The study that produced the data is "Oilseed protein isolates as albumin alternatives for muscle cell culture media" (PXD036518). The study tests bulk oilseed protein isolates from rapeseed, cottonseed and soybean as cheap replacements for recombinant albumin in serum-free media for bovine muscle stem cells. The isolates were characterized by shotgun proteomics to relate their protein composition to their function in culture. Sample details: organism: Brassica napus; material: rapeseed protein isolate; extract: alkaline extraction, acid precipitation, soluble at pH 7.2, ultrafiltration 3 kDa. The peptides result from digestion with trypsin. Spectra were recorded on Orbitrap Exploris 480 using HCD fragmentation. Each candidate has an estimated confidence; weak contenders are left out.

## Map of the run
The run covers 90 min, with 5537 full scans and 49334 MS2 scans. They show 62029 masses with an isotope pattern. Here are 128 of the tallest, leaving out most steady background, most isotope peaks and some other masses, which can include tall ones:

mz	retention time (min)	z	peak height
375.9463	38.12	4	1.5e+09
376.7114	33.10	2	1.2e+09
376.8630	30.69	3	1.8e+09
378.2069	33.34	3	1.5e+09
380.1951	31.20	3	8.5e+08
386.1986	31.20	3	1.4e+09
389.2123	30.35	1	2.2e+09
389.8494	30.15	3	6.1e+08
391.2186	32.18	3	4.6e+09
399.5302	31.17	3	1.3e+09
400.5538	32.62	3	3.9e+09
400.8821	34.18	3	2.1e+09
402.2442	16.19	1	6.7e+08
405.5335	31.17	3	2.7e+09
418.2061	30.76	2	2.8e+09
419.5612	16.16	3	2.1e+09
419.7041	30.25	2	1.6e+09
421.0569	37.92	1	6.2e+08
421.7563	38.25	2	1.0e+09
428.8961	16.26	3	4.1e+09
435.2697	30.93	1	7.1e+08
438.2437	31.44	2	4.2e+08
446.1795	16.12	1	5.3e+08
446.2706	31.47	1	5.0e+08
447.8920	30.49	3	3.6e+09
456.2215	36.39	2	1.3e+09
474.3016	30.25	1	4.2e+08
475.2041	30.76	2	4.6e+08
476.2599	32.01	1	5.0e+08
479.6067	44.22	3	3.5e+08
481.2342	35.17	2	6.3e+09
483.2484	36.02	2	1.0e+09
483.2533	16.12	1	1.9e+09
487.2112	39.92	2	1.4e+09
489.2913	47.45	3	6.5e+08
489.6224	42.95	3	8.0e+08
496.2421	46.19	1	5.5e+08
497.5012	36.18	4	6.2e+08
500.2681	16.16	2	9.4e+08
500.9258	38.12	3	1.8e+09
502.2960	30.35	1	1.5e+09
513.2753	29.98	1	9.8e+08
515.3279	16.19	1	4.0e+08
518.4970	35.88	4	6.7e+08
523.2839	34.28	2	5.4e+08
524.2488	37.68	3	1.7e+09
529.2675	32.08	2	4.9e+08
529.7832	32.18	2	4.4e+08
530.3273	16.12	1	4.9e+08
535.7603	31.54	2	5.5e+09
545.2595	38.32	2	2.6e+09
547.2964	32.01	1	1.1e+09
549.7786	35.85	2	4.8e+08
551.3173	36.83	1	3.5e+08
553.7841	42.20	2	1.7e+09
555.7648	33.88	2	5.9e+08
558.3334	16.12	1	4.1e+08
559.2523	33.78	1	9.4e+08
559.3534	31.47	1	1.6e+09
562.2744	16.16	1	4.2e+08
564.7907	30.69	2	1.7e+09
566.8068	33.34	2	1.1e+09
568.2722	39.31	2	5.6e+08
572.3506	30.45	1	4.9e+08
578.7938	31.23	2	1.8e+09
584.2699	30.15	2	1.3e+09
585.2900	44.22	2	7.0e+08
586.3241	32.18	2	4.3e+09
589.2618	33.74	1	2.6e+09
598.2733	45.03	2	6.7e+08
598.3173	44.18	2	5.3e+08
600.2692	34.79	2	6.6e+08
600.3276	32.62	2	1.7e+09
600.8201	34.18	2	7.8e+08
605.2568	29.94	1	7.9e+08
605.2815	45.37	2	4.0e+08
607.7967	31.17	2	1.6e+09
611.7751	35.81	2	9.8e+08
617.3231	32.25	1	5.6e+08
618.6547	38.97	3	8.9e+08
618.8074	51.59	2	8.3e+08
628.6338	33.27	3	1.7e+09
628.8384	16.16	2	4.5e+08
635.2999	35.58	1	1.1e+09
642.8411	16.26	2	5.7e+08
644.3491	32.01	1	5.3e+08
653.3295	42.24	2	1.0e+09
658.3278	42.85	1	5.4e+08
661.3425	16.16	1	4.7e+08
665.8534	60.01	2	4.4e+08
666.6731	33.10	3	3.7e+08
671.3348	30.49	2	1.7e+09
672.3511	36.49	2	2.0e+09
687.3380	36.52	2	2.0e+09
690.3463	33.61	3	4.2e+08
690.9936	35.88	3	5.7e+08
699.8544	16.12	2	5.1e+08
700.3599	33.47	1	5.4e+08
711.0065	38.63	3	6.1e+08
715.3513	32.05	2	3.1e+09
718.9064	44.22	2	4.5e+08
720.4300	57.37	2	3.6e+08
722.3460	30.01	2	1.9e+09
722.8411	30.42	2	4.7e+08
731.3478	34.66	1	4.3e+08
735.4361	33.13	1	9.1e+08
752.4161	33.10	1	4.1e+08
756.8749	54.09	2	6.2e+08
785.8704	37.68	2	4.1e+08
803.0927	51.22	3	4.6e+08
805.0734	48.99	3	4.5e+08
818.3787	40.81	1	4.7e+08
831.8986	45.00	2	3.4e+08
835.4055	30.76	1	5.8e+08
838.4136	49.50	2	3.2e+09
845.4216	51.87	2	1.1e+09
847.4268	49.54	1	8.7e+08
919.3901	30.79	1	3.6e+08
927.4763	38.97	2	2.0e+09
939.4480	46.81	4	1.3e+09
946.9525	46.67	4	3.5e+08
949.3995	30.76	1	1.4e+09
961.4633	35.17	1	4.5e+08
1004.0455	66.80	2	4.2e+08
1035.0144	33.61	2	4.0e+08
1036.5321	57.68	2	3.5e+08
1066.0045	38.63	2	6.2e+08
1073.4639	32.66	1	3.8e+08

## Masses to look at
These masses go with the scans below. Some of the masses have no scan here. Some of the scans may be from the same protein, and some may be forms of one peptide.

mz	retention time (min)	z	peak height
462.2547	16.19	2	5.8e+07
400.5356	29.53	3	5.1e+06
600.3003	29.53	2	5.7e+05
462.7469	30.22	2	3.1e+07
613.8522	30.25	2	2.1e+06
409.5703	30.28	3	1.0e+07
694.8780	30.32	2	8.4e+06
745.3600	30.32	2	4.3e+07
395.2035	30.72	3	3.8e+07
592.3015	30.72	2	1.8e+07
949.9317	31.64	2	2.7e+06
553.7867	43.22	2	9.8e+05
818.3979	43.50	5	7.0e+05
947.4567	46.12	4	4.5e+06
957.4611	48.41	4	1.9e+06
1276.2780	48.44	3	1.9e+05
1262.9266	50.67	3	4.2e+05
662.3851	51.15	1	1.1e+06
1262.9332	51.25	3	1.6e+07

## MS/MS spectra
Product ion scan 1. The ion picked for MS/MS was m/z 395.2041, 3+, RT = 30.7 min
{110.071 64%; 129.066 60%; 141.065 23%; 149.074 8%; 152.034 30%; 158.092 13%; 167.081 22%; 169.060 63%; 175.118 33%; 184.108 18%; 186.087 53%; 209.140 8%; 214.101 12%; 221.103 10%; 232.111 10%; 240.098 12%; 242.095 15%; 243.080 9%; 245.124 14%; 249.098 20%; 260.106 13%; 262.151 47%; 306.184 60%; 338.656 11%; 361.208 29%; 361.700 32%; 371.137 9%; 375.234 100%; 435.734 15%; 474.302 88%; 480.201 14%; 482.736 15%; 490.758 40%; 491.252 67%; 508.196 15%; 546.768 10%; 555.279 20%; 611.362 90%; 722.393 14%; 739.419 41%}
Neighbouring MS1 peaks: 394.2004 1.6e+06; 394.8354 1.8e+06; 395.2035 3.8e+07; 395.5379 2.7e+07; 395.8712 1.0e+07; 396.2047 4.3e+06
Peak identities:
375.234 y3
611.362 y5
474.302 y4
491.252 y8-NH3++
110.071 imm. H
169.060 b2-NH3
306.184 y5++
186.087 b2
262.151 y2
739.419 y6
490.758 y8-H2O++
175.118 y1
361.700 y6-NH3++
361.208 y6-H2O++
555.279 y9-NH3++
435.734 y7++
245.124 y2-NH3
722.393 y6-NH3
158.092 a2
260.106 internal QM
232.111 internal QM-CO
Candidate: GQQMQHVISR
Match confidence: very strong, 99%
Next best: none close
Protein: a variant or close relative of Napin (NAP1, P17333)

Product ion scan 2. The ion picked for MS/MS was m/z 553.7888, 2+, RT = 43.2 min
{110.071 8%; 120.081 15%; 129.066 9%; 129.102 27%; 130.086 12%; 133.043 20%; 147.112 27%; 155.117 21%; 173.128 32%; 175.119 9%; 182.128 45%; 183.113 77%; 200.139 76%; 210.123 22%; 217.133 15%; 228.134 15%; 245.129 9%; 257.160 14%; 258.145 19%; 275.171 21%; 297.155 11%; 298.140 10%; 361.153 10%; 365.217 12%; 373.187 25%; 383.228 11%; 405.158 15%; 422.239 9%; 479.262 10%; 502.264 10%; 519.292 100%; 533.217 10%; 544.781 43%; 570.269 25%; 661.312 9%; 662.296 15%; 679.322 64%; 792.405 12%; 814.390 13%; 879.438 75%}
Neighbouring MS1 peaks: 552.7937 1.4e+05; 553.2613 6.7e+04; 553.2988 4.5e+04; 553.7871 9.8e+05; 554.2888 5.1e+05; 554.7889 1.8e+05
Peak identities:
519.292 y4
200.139 a2
879.438 y7
679.322 y5
544.781 precursor-H2O++
129.102 y1-H2O
147.112 y1
373.187 internal PFQ
570.269 b5-H2O
210.123 b2-H2O
275.171 y2
133.043 imm. C(cam)
258.145 y2-NH3
662.296 y5-NH3
405.158 internal C(cam)PF
120.081 imm. F
217.133 internal PF-CO
228.134 b2
257.160 y2-H2O
814.390 b7-H2O
792.405 y6
130.086 y1-NH3
297.155 b3-H2O
298.140 b3-NH3
502.264 y4-NH3
533.217 internal C(cam)PFQ
361.153 internal SIC(cam)
422.239 y3
245.129 internal PF
Candidate: QVSIC(cam)PFQK
Match confidence: very strong, 99%
Next best: none close
Protein: a variant or close relative of Napin (NAP1, P17333)

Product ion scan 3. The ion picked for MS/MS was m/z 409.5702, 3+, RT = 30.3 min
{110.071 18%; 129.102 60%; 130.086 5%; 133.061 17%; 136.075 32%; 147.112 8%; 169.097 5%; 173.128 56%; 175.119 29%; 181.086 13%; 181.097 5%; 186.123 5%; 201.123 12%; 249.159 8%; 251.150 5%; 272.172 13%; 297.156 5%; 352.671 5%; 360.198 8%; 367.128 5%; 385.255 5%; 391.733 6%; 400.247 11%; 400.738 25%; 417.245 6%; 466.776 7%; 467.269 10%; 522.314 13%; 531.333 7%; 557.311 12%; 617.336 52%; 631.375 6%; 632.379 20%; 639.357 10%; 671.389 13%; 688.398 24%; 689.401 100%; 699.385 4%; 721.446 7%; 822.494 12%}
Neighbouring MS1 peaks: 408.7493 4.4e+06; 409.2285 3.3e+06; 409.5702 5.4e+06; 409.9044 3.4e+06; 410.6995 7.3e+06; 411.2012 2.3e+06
Peak identities:
136.075 imm. Y
175.119 y1
110.071 imm. H
272.172 y2
522.314 y4
822.494 y7
557.311 y9++
467.269 y8-NH3++
249.159 a2
721.446 y6
466.776 y8-H2O++
385.255 y3
Candidate: IYQTAKHLPR
Match confidence: very strong, 99%
Next best: none close
Protein: a variant or close relative of Napin (NAP1, P17333)

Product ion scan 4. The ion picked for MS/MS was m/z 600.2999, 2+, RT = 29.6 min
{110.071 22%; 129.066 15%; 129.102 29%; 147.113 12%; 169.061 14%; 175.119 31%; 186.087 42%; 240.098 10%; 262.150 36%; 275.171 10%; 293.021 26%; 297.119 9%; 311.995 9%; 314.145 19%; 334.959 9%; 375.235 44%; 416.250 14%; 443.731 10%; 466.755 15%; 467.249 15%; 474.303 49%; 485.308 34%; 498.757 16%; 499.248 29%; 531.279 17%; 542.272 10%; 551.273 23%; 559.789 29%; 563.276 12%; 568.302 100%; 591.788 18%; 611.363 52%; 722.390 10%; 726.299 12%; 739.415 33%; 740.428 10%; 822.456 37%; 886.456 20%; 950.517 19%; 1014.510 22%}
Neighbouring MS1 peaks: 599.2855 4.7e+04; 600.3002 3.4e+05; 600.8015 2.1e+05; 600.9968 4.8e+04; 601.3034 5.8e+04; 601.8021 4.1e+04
Relative to scan 1, this peptide measures about 15.99 Da heavier. The peaks in common include scan 1's b2, y1, y2, y3, y4, y5 and y6. Shifted by that mass, divided by the ion's charge: that scan's y7++ to 443.731.
Peak identities:
568.302 precursor-CH4SO++
611.363 y5
474.303 y4
375.235 y3
186.087 b2
822.456 y7-CH4SO
262.150 y2
739.415 y6
175.119 y1
499.248 y8-NH3++
110.071 imm. H
1014.510 y8
886.456 y7
314.145 b3
950.517 y8-CH4SO
591.788 precursor-NH3++
498.757 y8-H2O++
169.061 b2-NH3
726.299 b6
563.276 y9-NH3++
722.390 y6-NH3
443.731 y7++
297.119 b3-NH3
Candidate: GQQM(ox)QHVISR
Match confidence: very strong, 99%
Next best: none close
Protein: a variant or close relative of Napin (NAP1, P17333)

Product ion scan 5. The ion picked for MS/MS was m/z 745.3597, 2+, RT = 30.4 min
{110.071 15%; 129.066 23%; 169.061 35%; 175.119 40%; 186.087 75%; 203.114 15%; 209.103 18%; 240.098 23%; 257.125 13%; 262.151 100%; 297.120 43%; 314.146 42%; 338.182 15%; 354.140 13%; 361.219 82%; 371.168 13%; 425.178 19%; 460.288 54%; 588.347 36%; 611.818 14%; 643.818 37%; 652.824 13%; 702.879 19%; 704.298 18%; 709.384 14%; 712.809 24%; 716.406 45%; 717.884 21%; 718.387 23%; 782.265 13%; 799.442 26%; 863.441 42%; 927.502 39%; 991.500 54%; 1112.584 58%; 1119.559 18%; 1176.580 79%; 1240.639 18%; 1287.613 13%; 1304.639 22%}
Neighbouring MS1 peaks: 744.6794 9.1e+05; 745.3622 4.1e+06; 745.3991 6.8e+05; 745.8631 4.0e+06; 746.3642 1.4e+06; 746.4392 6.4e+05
Peak identities:
262.151 y2
361.219 y3
1176.580 y10
186.087 b2
1112.584 y10-CH4SO
460.288 y4
991.500 y8
716.406 y6
297.120 b3-NH3
314.146 b3
863.441 y7
175.119 y1
927.502 y8-CH4SO
643.818 y11-H2O++
588.347 y5
169.061 b2-NH3
799.442 y7-CH4SO
1304.639 y11
1240.639 y11-CH4SO
1119.559 y9
257.125 internal QQ
1287.613 y11-NH3
354.140 b4-NH3
652.824 y11++
371.168 b4
Candidate: GQQGQQM(ox)QQVVSR
Match confidence: very strong, 99%
Next best: none close
Protein: a variant or close relative of Napin (NAP1, P17333)

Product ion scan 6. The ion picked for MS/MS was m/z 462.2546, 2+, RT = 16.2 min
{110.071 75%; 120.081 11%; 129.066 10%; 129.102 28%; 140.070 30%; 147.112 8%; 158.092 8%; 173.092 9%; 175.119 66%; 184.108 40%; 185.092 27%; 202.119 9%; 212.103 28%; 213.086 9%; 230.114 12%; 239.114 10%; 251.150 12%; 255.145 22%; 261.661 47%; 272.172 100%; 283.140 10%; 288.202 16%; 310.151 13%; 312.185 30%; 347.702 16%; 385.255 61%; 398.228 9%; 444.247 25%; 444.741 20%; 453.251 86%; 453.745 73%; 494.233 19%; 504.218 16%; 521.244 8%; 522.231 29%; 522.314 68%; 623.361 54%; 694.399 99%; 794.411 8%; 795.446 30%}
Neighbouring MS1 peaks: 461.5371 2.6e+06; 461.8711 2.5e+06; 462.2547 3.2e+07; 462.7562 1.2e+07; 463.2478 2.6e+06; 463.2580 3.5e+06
Peak identities:
272.172 y2
694.399 y6
453.251 precursor-H2O++
110.071 imm. H
453.745 precursor-NH3++
522.314 y4
175.119 y1
385.255 y3
623.361 y5
261.661 y4++
795.446 y7
312.185 y5++
522.231 b5-NH3
212.103 b2-H2O
255.145 y2-NH3
347.702 y6++
310.151 internal ATH
230.114 b2
251.150 internal HL
239.114 internal TH
283.140 b3-H2O
398.228 y7++
202.119 a2
173.092 internal TA
213.086 b2-NH3
158.092 y1-NH3
521.244 b5-H2O
Candidate: QTATHLPR
Match confidence: very strong, 99%
Next best: none close
Protein: a variant or close relative of Napin (NAP1, P17333)

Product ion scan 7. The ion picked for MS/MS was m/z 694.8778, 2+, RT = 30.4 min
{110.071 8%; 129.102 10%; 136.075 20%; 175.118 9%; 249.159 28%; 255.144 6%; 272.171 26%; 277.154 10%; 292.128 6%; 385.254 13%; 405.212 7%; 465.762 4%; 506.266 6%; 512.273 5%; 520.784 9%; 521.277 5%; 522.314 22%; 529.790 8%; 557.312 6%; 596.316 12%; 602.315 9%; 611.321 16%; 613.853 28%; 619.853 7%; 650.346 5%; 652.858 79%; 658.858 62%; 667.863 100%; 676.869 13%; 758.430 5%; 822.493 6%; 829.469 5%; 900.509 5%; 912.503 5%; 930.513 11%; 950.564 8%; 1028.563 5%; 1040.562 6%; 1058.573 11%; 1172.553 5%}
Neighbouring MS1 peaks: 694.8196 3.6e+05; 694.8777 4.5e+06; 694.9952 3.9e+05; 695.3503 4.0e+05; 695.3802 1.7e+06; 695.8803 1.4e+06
Peak identities:
249.159 a2
272.171 y2
522.314 y4
136.075 imm. Y
385.254 y3
277.154 b2
175.118 y1
110.071 imm. H
405.212 b3
255.144 y2-NH3
Candidate: IYQTAK(hex)HLPR
Match confidence: weak, 45%
Next best: none close
Protein: a variant or close relative of Napin (NAP1, P17333), if the peptide is right

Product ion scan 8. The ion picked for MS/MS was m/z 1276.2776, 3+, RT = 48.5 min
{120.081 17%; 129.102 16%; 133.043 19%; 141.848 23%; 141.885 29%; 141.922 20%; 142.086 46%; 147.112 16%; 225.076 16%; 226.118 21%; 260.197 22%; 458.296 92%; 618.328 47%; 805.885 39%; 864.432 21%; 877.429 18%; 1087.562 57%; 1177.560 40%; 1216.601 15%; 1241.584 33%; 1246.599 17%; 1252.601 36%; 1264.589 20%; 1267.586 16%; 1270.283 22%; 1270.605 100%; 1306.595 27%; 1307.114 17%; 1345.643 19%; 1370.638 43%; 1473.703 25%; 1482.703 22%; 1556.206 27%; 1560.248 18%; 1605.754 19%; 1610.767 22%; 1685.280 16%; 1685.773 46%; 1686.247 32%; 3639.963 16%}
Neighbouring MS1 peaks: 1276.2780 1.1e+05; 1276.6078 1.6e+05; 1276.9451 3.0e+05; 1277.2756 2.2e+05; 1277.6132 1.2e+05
Peak identities:
1270.605 precursor-NH3+++
458.296 y4
1087.562 y9
618.328 y5
1685.773 b27++ isotope
1370.638 b22++
1177.560 b19++
805.885 y13++
1241.584 b20++
1473.703 y12
1610.767 y13
1270.283 precursor-H2O+++
260.197 y2
226.118 internal PQ
864.432 b7
1345.643 y11
133.043 imm. C(cam)
1560.248 y25++
877.429 y7
147.112 y1
129.102 y1-H2O
1685.280 b27++
1216.601 y10
Candidate: (ac)-PQSPQQRPPLLQQC(cam)C(cam)NELHQEEPLC(cam)VC(cam)PTLK
Match confidence: strong, 90%
Next best: none close
Protein: a variant or close relative of Napin (NAP1, P17333)

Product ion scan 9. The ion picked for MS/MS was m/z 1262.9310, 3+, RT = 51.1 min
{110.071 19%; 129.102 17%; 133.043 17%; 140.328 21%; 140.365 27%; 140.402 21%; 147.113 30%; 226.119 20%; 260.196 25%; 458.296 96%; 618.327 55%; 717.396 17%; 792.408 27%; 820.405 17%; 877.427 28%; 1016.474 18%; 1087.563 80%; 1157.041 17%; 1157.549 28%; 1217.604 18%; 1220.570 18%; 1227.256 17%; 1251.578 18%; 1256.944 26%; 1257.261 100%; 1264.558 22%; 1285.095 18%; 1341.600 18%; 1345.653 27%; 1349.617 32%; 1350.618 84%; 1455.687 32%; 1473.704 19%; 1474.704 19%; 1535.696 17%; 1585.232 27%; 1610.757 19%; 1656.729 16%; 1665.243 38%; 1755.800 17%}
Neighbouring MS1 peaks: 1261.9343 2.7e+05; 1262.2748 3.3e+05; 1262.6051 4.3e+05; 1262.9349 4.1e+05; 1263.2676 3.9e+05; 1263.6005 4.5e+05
Peak identities:
1257.261 precursor-NH3+++
458.296 y4
1350.618 b22++
1087.563 y9
618.327 y5
1665.243 b27++
1455.687 b24++
147.113 y1
1157.549 b19++
877.427 y7
1585.232 b26++
1345.653 y11
260.196 y2
226.119 internal PQ
1474.704 y12 isotope
110.071 imm. H
1610.757 y13
1473.704 y12
1341.600 b22-H2O++
129.102 y1-H2O
717.396 y6
1535.696 b25++
133.043 imm. C(cam)
1656.729 b27-NH3++
Candidate: (ac)-SQGPQQRPPLLQQC(cam)C(cam)NELHQEEPLC(cam)VC(cam)PTLK
Match confidence: strong, 90%
Next best: none close
Protein: a variant or close relative of Napin (NAP1, P17333)

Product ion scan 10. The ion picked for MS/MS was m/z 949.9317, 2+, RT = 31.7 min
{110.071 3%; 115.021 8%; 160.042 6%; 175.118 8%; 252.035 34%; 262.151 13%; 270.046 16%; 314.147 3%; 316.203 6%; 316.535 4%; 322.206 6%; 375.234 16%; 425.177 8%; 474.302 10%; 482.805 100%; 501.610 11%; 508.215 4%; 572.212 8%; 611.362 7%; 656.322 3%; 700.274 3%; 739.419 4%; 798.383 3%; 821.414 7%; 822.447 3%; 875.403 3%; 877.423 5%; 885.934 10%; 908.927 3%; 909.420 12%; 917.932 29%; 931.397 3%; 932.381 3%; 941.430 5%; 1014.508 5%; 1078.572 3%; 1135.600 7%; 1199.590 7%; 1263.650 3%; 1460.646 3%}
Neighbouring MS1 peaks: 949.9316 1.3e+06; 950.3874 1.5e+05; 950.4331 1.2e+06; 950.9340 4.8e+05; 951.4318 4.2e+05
Compared with scan 4, this peptide measures about 699.26 Da heavier. Shared peaks include that scan's y1, y2, y3, y4, y5, y6 and y8.
Peak identities:
917.932 precursor-CH4SO++
375.234 y3
262.151 y2
474.302 y4
175.118 y1
425.177 b4
572.212 b5
1135.600 y10-CH4SO
611.362 y5
1199.590 y10
1014.508 y8
739.419 y6
508.215 b5-CH4SO
110.071 imm. H
1263.650 y11-CH4SO
700.274 b6
314.147 internal QGQ
1078.572 y9-CH4SO
Candidate: (pyro)-QQGQM(ox)QGQQM(ox)QHVISR
Match confidence: very strong, 99%
Next best: none close
Protein: a variant or close relative of Napin (NAP1, P17333)

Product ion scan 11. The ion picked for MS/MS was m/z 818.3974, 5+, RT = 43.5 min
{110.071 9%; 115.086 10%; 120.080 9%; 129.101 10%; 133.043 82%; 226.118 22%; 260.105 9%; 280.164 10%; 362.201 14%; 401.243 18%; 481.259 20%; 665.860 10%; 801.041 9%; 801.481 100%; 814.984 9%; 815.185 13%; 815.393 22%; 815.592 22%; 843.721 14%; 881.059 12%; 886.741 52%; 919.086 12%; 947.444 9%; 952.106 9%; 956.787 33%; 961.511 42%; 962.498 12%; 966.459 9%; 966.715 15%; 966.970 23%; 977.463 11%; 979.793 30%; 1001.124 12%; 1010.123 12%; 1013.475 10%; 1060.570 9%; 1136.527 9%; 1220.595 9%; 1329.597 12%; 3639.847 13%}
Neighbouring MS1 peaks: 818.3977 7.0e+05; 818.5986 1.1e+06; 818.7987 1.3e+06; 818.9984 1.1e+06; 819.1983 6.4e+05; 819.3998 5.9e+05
Peak identities:
801.481 y8
133.043 imm. C(cam)
886.741 b22+++
961.511 y9
956.787 b24+++
815.393 precursor-NH3^5 2nd isotope
815.592 precursor-NH3^5 3rd isotope
226.118 internal PQ
481.259 y9++
401.243 y8++
843.721 b21+++
362.201 y4
815.185 precursor-NH3^5 isotope
1010.123 b25+++
919.086 b23+++
1329.597 b22++
977.463 y17++
665.860 b12++
129.101 y1-H2O
1220.595 y11
1136.527 b19++
260.105 internal C(cam)V
814.984 precursor-NH3^5
1060.570 y10
110.071 imm. H
Candidate: SQGPQQRPPLLQQC(cam)C(cam)NELHQEEPLC(cam)VC(cam)PTLKGASK
Match confidence: strong, 90%
Next best: none close
Protein: a variant or close relative of Napin (NAP1, P17333)

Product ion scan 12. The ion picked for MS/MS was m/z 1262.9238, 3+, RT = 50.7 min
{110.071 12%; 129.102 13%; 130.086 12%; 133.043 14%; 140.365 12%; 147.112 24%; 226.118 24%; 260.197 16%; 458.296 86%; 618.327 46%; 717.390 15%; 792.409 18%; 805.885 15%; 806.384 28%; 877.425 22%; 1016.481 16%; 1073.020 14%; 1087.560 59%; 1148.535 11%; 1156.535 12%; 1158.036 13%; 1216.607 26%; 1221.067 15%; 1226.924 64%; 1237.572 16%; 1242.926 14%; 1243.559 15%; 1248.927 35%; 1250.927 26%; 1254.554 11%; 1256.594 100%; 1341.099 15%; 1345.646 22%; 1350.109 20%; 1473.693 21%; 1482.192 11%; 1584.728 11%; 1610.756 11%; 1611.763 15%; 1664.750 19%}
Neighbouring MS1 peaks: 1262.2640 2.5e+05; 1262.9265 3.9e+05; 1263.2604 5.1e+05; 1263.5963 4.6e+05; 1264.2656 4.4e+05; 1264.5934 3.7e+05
Same precursor as scan 9 and at about the same time. Recurring here: scan 9's y4, y5, y6, y7, y9, y11, y12 and y13.
Peak identities:
458.296 y4
1087.560 y9
618.327 y5
806.384 b7-H2O
1216.607 y10
226.118 internal PQ
147.112 y1
877.425 y7
1345.646 y11
1473.693 y12
260.197 y2
805.885 y13++
717.390 y6
1611.763 y13 isotope
133.043 imm. C(cam)
129.102 y1-H2O
130.086 y1-NH3
110.071 imm. H
1482.192 y24++
1148.535 b19-H2O++
1610.756 y13
Candidate: (ac)-SQGPQQRPPLLQQC(cam)C(cam)NELHQEEPLC(cam)VC(cam)PTLK
Match confidence: strong, 90%
Next best: none close
Protein: a variant or close relative of Napin (NAP1, P17333)

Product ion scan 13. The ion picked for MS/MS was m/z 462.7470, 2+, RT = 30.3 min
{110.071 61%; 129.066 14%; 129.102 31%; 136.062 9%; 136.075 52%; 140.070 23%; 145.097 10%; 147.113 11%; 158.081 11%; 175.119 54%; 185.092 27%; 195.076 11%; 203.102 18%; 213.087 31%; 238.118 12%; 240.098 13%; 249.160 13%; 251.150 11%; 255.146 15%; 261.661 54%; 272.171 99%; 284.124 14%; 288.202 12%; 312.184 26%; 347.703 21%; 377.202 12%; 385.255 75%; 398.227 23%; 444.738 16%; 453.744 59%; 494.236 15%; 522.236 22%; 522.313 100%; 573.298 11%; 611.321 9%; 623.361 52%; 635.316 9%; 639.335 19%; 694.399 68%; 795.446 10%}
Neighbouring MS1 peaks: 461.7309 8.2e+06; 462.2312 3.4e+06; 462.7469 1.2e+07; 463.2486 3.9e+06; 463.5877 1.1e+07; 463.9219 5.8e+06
Peak identities:
522.313 y4
272.171 y2
385.255 y3
694.399 y6
110.071 imm. H
453.744 precursor-H2O++
175.119 y1
261.661 y4++
623.361 y5
213.087 b2-H2O
312.184 y5++
398.227 y7++
347.703 y6++
203.102 a2
255.146 y2-NH3
284.124 b3-H2O
251.150 internal HL
795.446 y7
635.316 b6-H2O
Candidate: ETATHLPR
Match confidence: very strong, 99%
Next best: none close
Protein: a variant or close relative of Napin (NAP1, P17333)

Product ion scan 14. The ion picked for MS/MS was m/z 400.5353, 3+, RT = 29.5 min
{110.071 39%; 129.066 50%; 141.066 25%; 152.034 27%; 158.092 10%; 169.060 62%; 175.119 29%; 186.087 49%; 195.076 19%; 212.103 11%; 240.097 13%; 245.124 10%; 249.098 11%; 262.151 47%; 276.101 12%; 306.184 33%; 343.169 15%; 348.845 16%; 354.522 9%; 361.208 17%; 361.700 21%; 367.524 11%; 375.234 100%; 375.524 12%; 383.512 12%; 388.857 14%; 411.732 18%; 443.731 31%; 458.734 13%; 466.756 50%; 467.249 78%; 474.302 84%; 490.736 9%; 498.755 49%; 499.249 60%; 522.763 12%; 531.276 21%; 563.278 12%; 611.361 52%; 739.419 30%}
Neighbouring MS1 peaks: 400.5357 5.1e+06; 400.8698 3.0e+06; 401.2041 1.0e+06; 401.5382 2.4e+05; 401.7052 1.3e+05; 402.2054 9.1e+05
Same neutral mass as scan 4, in a different charge state and at about the same time. Recurring here: scan 4's b2, y1, y2, y3, y4, y5, y6 and y7++.
Peak identities:
375.234 y3
474.302 y4
169.060 b2-NH3
499.249 y8-NH3++
611.361 y5
498.755 y8-H2O++
186.087 b2
262.151 y2
110.071 imm. H
306.184 y5++
443.731 y7++
739.419 y6
175.119 y1
361.700 y6-NH3++
411.732 y7-CH4SO++
361.208 y6-H2O++
563.278 y9-NH3++
276.101 internal QM(ox)
158.092 a2
245.124 y2-NH3
Candidate: GQQM(ox)QHVISR
Match confidence: very strong, 99%
Next best: none close
Protein: a variant or close relative of Napin (NAP1, P17333)

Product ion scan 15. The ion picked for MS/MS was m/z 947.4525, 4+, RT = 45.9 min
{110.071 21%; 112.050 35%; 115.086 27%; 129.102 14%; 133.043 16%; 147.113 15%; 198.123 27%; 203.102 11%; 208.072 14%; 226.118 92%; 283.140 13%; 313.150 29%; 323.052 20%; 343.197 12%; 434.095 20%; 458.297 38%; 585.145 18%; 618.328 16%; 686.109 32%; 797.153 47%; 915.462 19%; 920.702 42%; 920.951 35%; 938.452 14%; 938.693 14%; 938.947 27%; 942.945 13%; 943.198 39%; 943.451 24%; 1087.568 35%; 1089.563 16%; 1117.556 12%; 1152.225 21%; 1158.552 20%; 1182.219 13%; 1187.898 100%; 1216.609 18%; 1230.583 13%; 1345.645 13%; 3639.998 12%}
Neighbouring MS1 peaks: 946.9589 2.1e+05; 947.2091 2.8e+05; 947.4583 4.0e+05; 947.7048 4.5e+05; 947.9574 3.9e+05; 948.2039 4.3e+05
Same neutral mass as scan 9, in a different charge state, but 5 min earlier. Recurring here: scan 9's y1, y4, y5, y9 and y11.
Peak identities:
943.198 precursor-NH3++++
458.297 y4
1087.568 y9
943.451 precursor-NH3++++ isotope
110.071 imm. H
1216.609 y10
618.328 y5
133.043 imm. C(cam)
147.113 y1
129.102 y1-H2O
283.140 internal QGP
1345.645 y11
942.945 precursor-H2O++++
Candidate: (ac)-SQGPQQRPPLLQQC(cam)C(cam)NELHQEEPLC(cam)VC(cam)PTLK
Match confidence: weak, 60%
Next best: none close
Protein: a variant or close relative of Napin (NAP1, P17333), if the peptide is right

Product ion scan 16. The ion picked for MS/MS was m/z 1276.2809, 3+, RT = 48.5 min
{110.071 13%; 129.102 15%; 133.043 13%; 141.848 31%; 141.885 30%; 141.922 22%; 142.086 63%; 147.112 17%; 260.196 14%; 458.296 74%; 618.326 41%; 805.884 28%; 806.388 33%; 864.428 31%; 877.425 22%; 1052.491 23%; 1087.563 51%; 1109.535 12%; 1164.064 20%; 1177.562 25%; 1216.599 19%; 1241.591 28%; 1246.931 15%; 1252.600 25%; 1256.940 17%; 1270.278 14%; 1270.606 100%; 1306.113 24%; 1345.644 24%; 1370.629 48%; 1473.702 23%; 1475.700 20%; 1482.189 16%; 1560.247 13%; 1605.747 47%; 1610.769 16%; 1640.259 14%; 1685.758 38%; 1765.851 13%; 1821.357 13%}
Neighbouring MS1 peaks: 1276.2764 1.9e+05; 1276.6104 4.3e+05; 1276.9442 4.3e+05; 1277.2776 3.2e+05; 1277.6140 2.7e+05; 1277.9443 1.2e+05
The same precursor as scan 8 and at about the same time. The peaks in common include that scan's y7, y9, y10, y11, y12, y13, y13++ and y25++.
Peak identities:
1270.606 precursor-NH3+++
458.296 y4
1087.563 y9
1370.629 b22++
618.326 y5
806.388 y13++ isotope
864.428 b7
1241.591 b20++
805.884 y13++
1177.562 b19++
1345.644 y11
1306.113 b21++
1052.491 b17++
1473.702 y12
877.425 y7
1475.700 b24++
1216.599 y10
147.112 y1
1482.189 y24++
1610.769 y13
129.102 y1-H2O
260.196 y2
1270.278 precursor-H2O+++
1560.247 y25++
133.043 imm. C(cam)
110.071 imm. H
Candidate: (ac)-PQSPQQRPPLLQQC(cam)C(cam)NELHQEEPLC(cam)VC(cam)PTLK
Match confidence: strong, 90%
Next best: none close
Protein: a variant or close relative of Napin (NAP1, P17333)

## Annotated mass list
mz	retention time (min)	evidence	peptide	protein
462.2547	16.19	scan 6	QTATHLPR	a variant or close relative of NAP1
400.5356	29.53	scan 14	GQQM(ox)QHVISR	a variant or close relative of NAP1
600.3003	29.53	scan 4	GQQM(ox)QHVISR	a variant or close relative of NAP1
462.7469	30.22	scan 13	ETATHLPR	a variant or close relative of NAP1
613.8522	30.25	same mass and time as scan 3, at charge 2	IYQTAKHLPR	a variant or close relative of NAP1
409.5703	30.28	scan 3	IYQTAKHLPR	a variant or close relative of NAP1
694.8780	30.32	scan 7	IYQTAK(hex)HLPR (only a guess)	a variant or close relative of NAP1, if the peptide is right
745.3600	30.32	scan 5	GQQGQQM(ox)QQVVSR	a variant or close relative of NAP1
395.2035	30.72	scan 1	GQQMQHVISR	a variant or close relative of NAP1
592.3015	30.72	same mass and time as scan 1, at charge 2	GQQMQHVISR	a variant or close relative of NAP1
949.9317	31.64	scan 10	(pyro)-QQGQM(ox)QGQQM(ox)QHVISR	a variant or close relative of NAP1
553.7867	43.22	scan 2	QVSIC(cam)PFQK	a variant or close relative of NAP1
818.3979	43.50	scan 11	SQGPQQRPPLLQQC(cam)C(cam)NELHQEEPLC(cam)VC(cam)PTLKGASK	a variant or close relative of NAP1
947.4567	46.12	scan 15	(ac)-SQGPQQRPPLLQQC(cam)C(cam)NELHQEEPLC(cam)VC(cam)PTLK (uncertain)	a variant or close relative of NAP1, if the peptide is right
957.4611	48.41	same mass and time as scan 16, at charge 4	(ac)-PQSPQQRPPLLQQC(cam)C(cam)NELHQEEPLC(cam)VC(cam)PTLK	a variant or close relative of NAP1
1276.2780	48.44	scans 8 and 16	(ac)-PQSPQQRPPLLQQC(cam)C(cam)NELHQEEPLC(cam)VC(cam)PTLK	a variant or close relative of NAP1
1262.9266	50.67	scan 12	(ac)-SQGPQQRPPLLQQC(cam)C(cam)NELHQEEPLC(cam)VC(cam)PTLK	a variant or close relative of NAP1
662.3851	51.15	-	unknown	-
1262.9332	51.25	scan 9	(ac)-SQGPQQRPPLLQQC(cam)C(cam)NELHQEEPLC(cam)VC(cam)PTLK	a variant or close relative of NAP1

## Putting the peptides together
- Scans 1, 2, 3, 4, 5, 6, 8, 9, 10, 11, 12, 13, 14 and 16: 10 peptides of Napin (NAP1, P17333) or of its close relatives. Scans 7 and 15 may belong here too.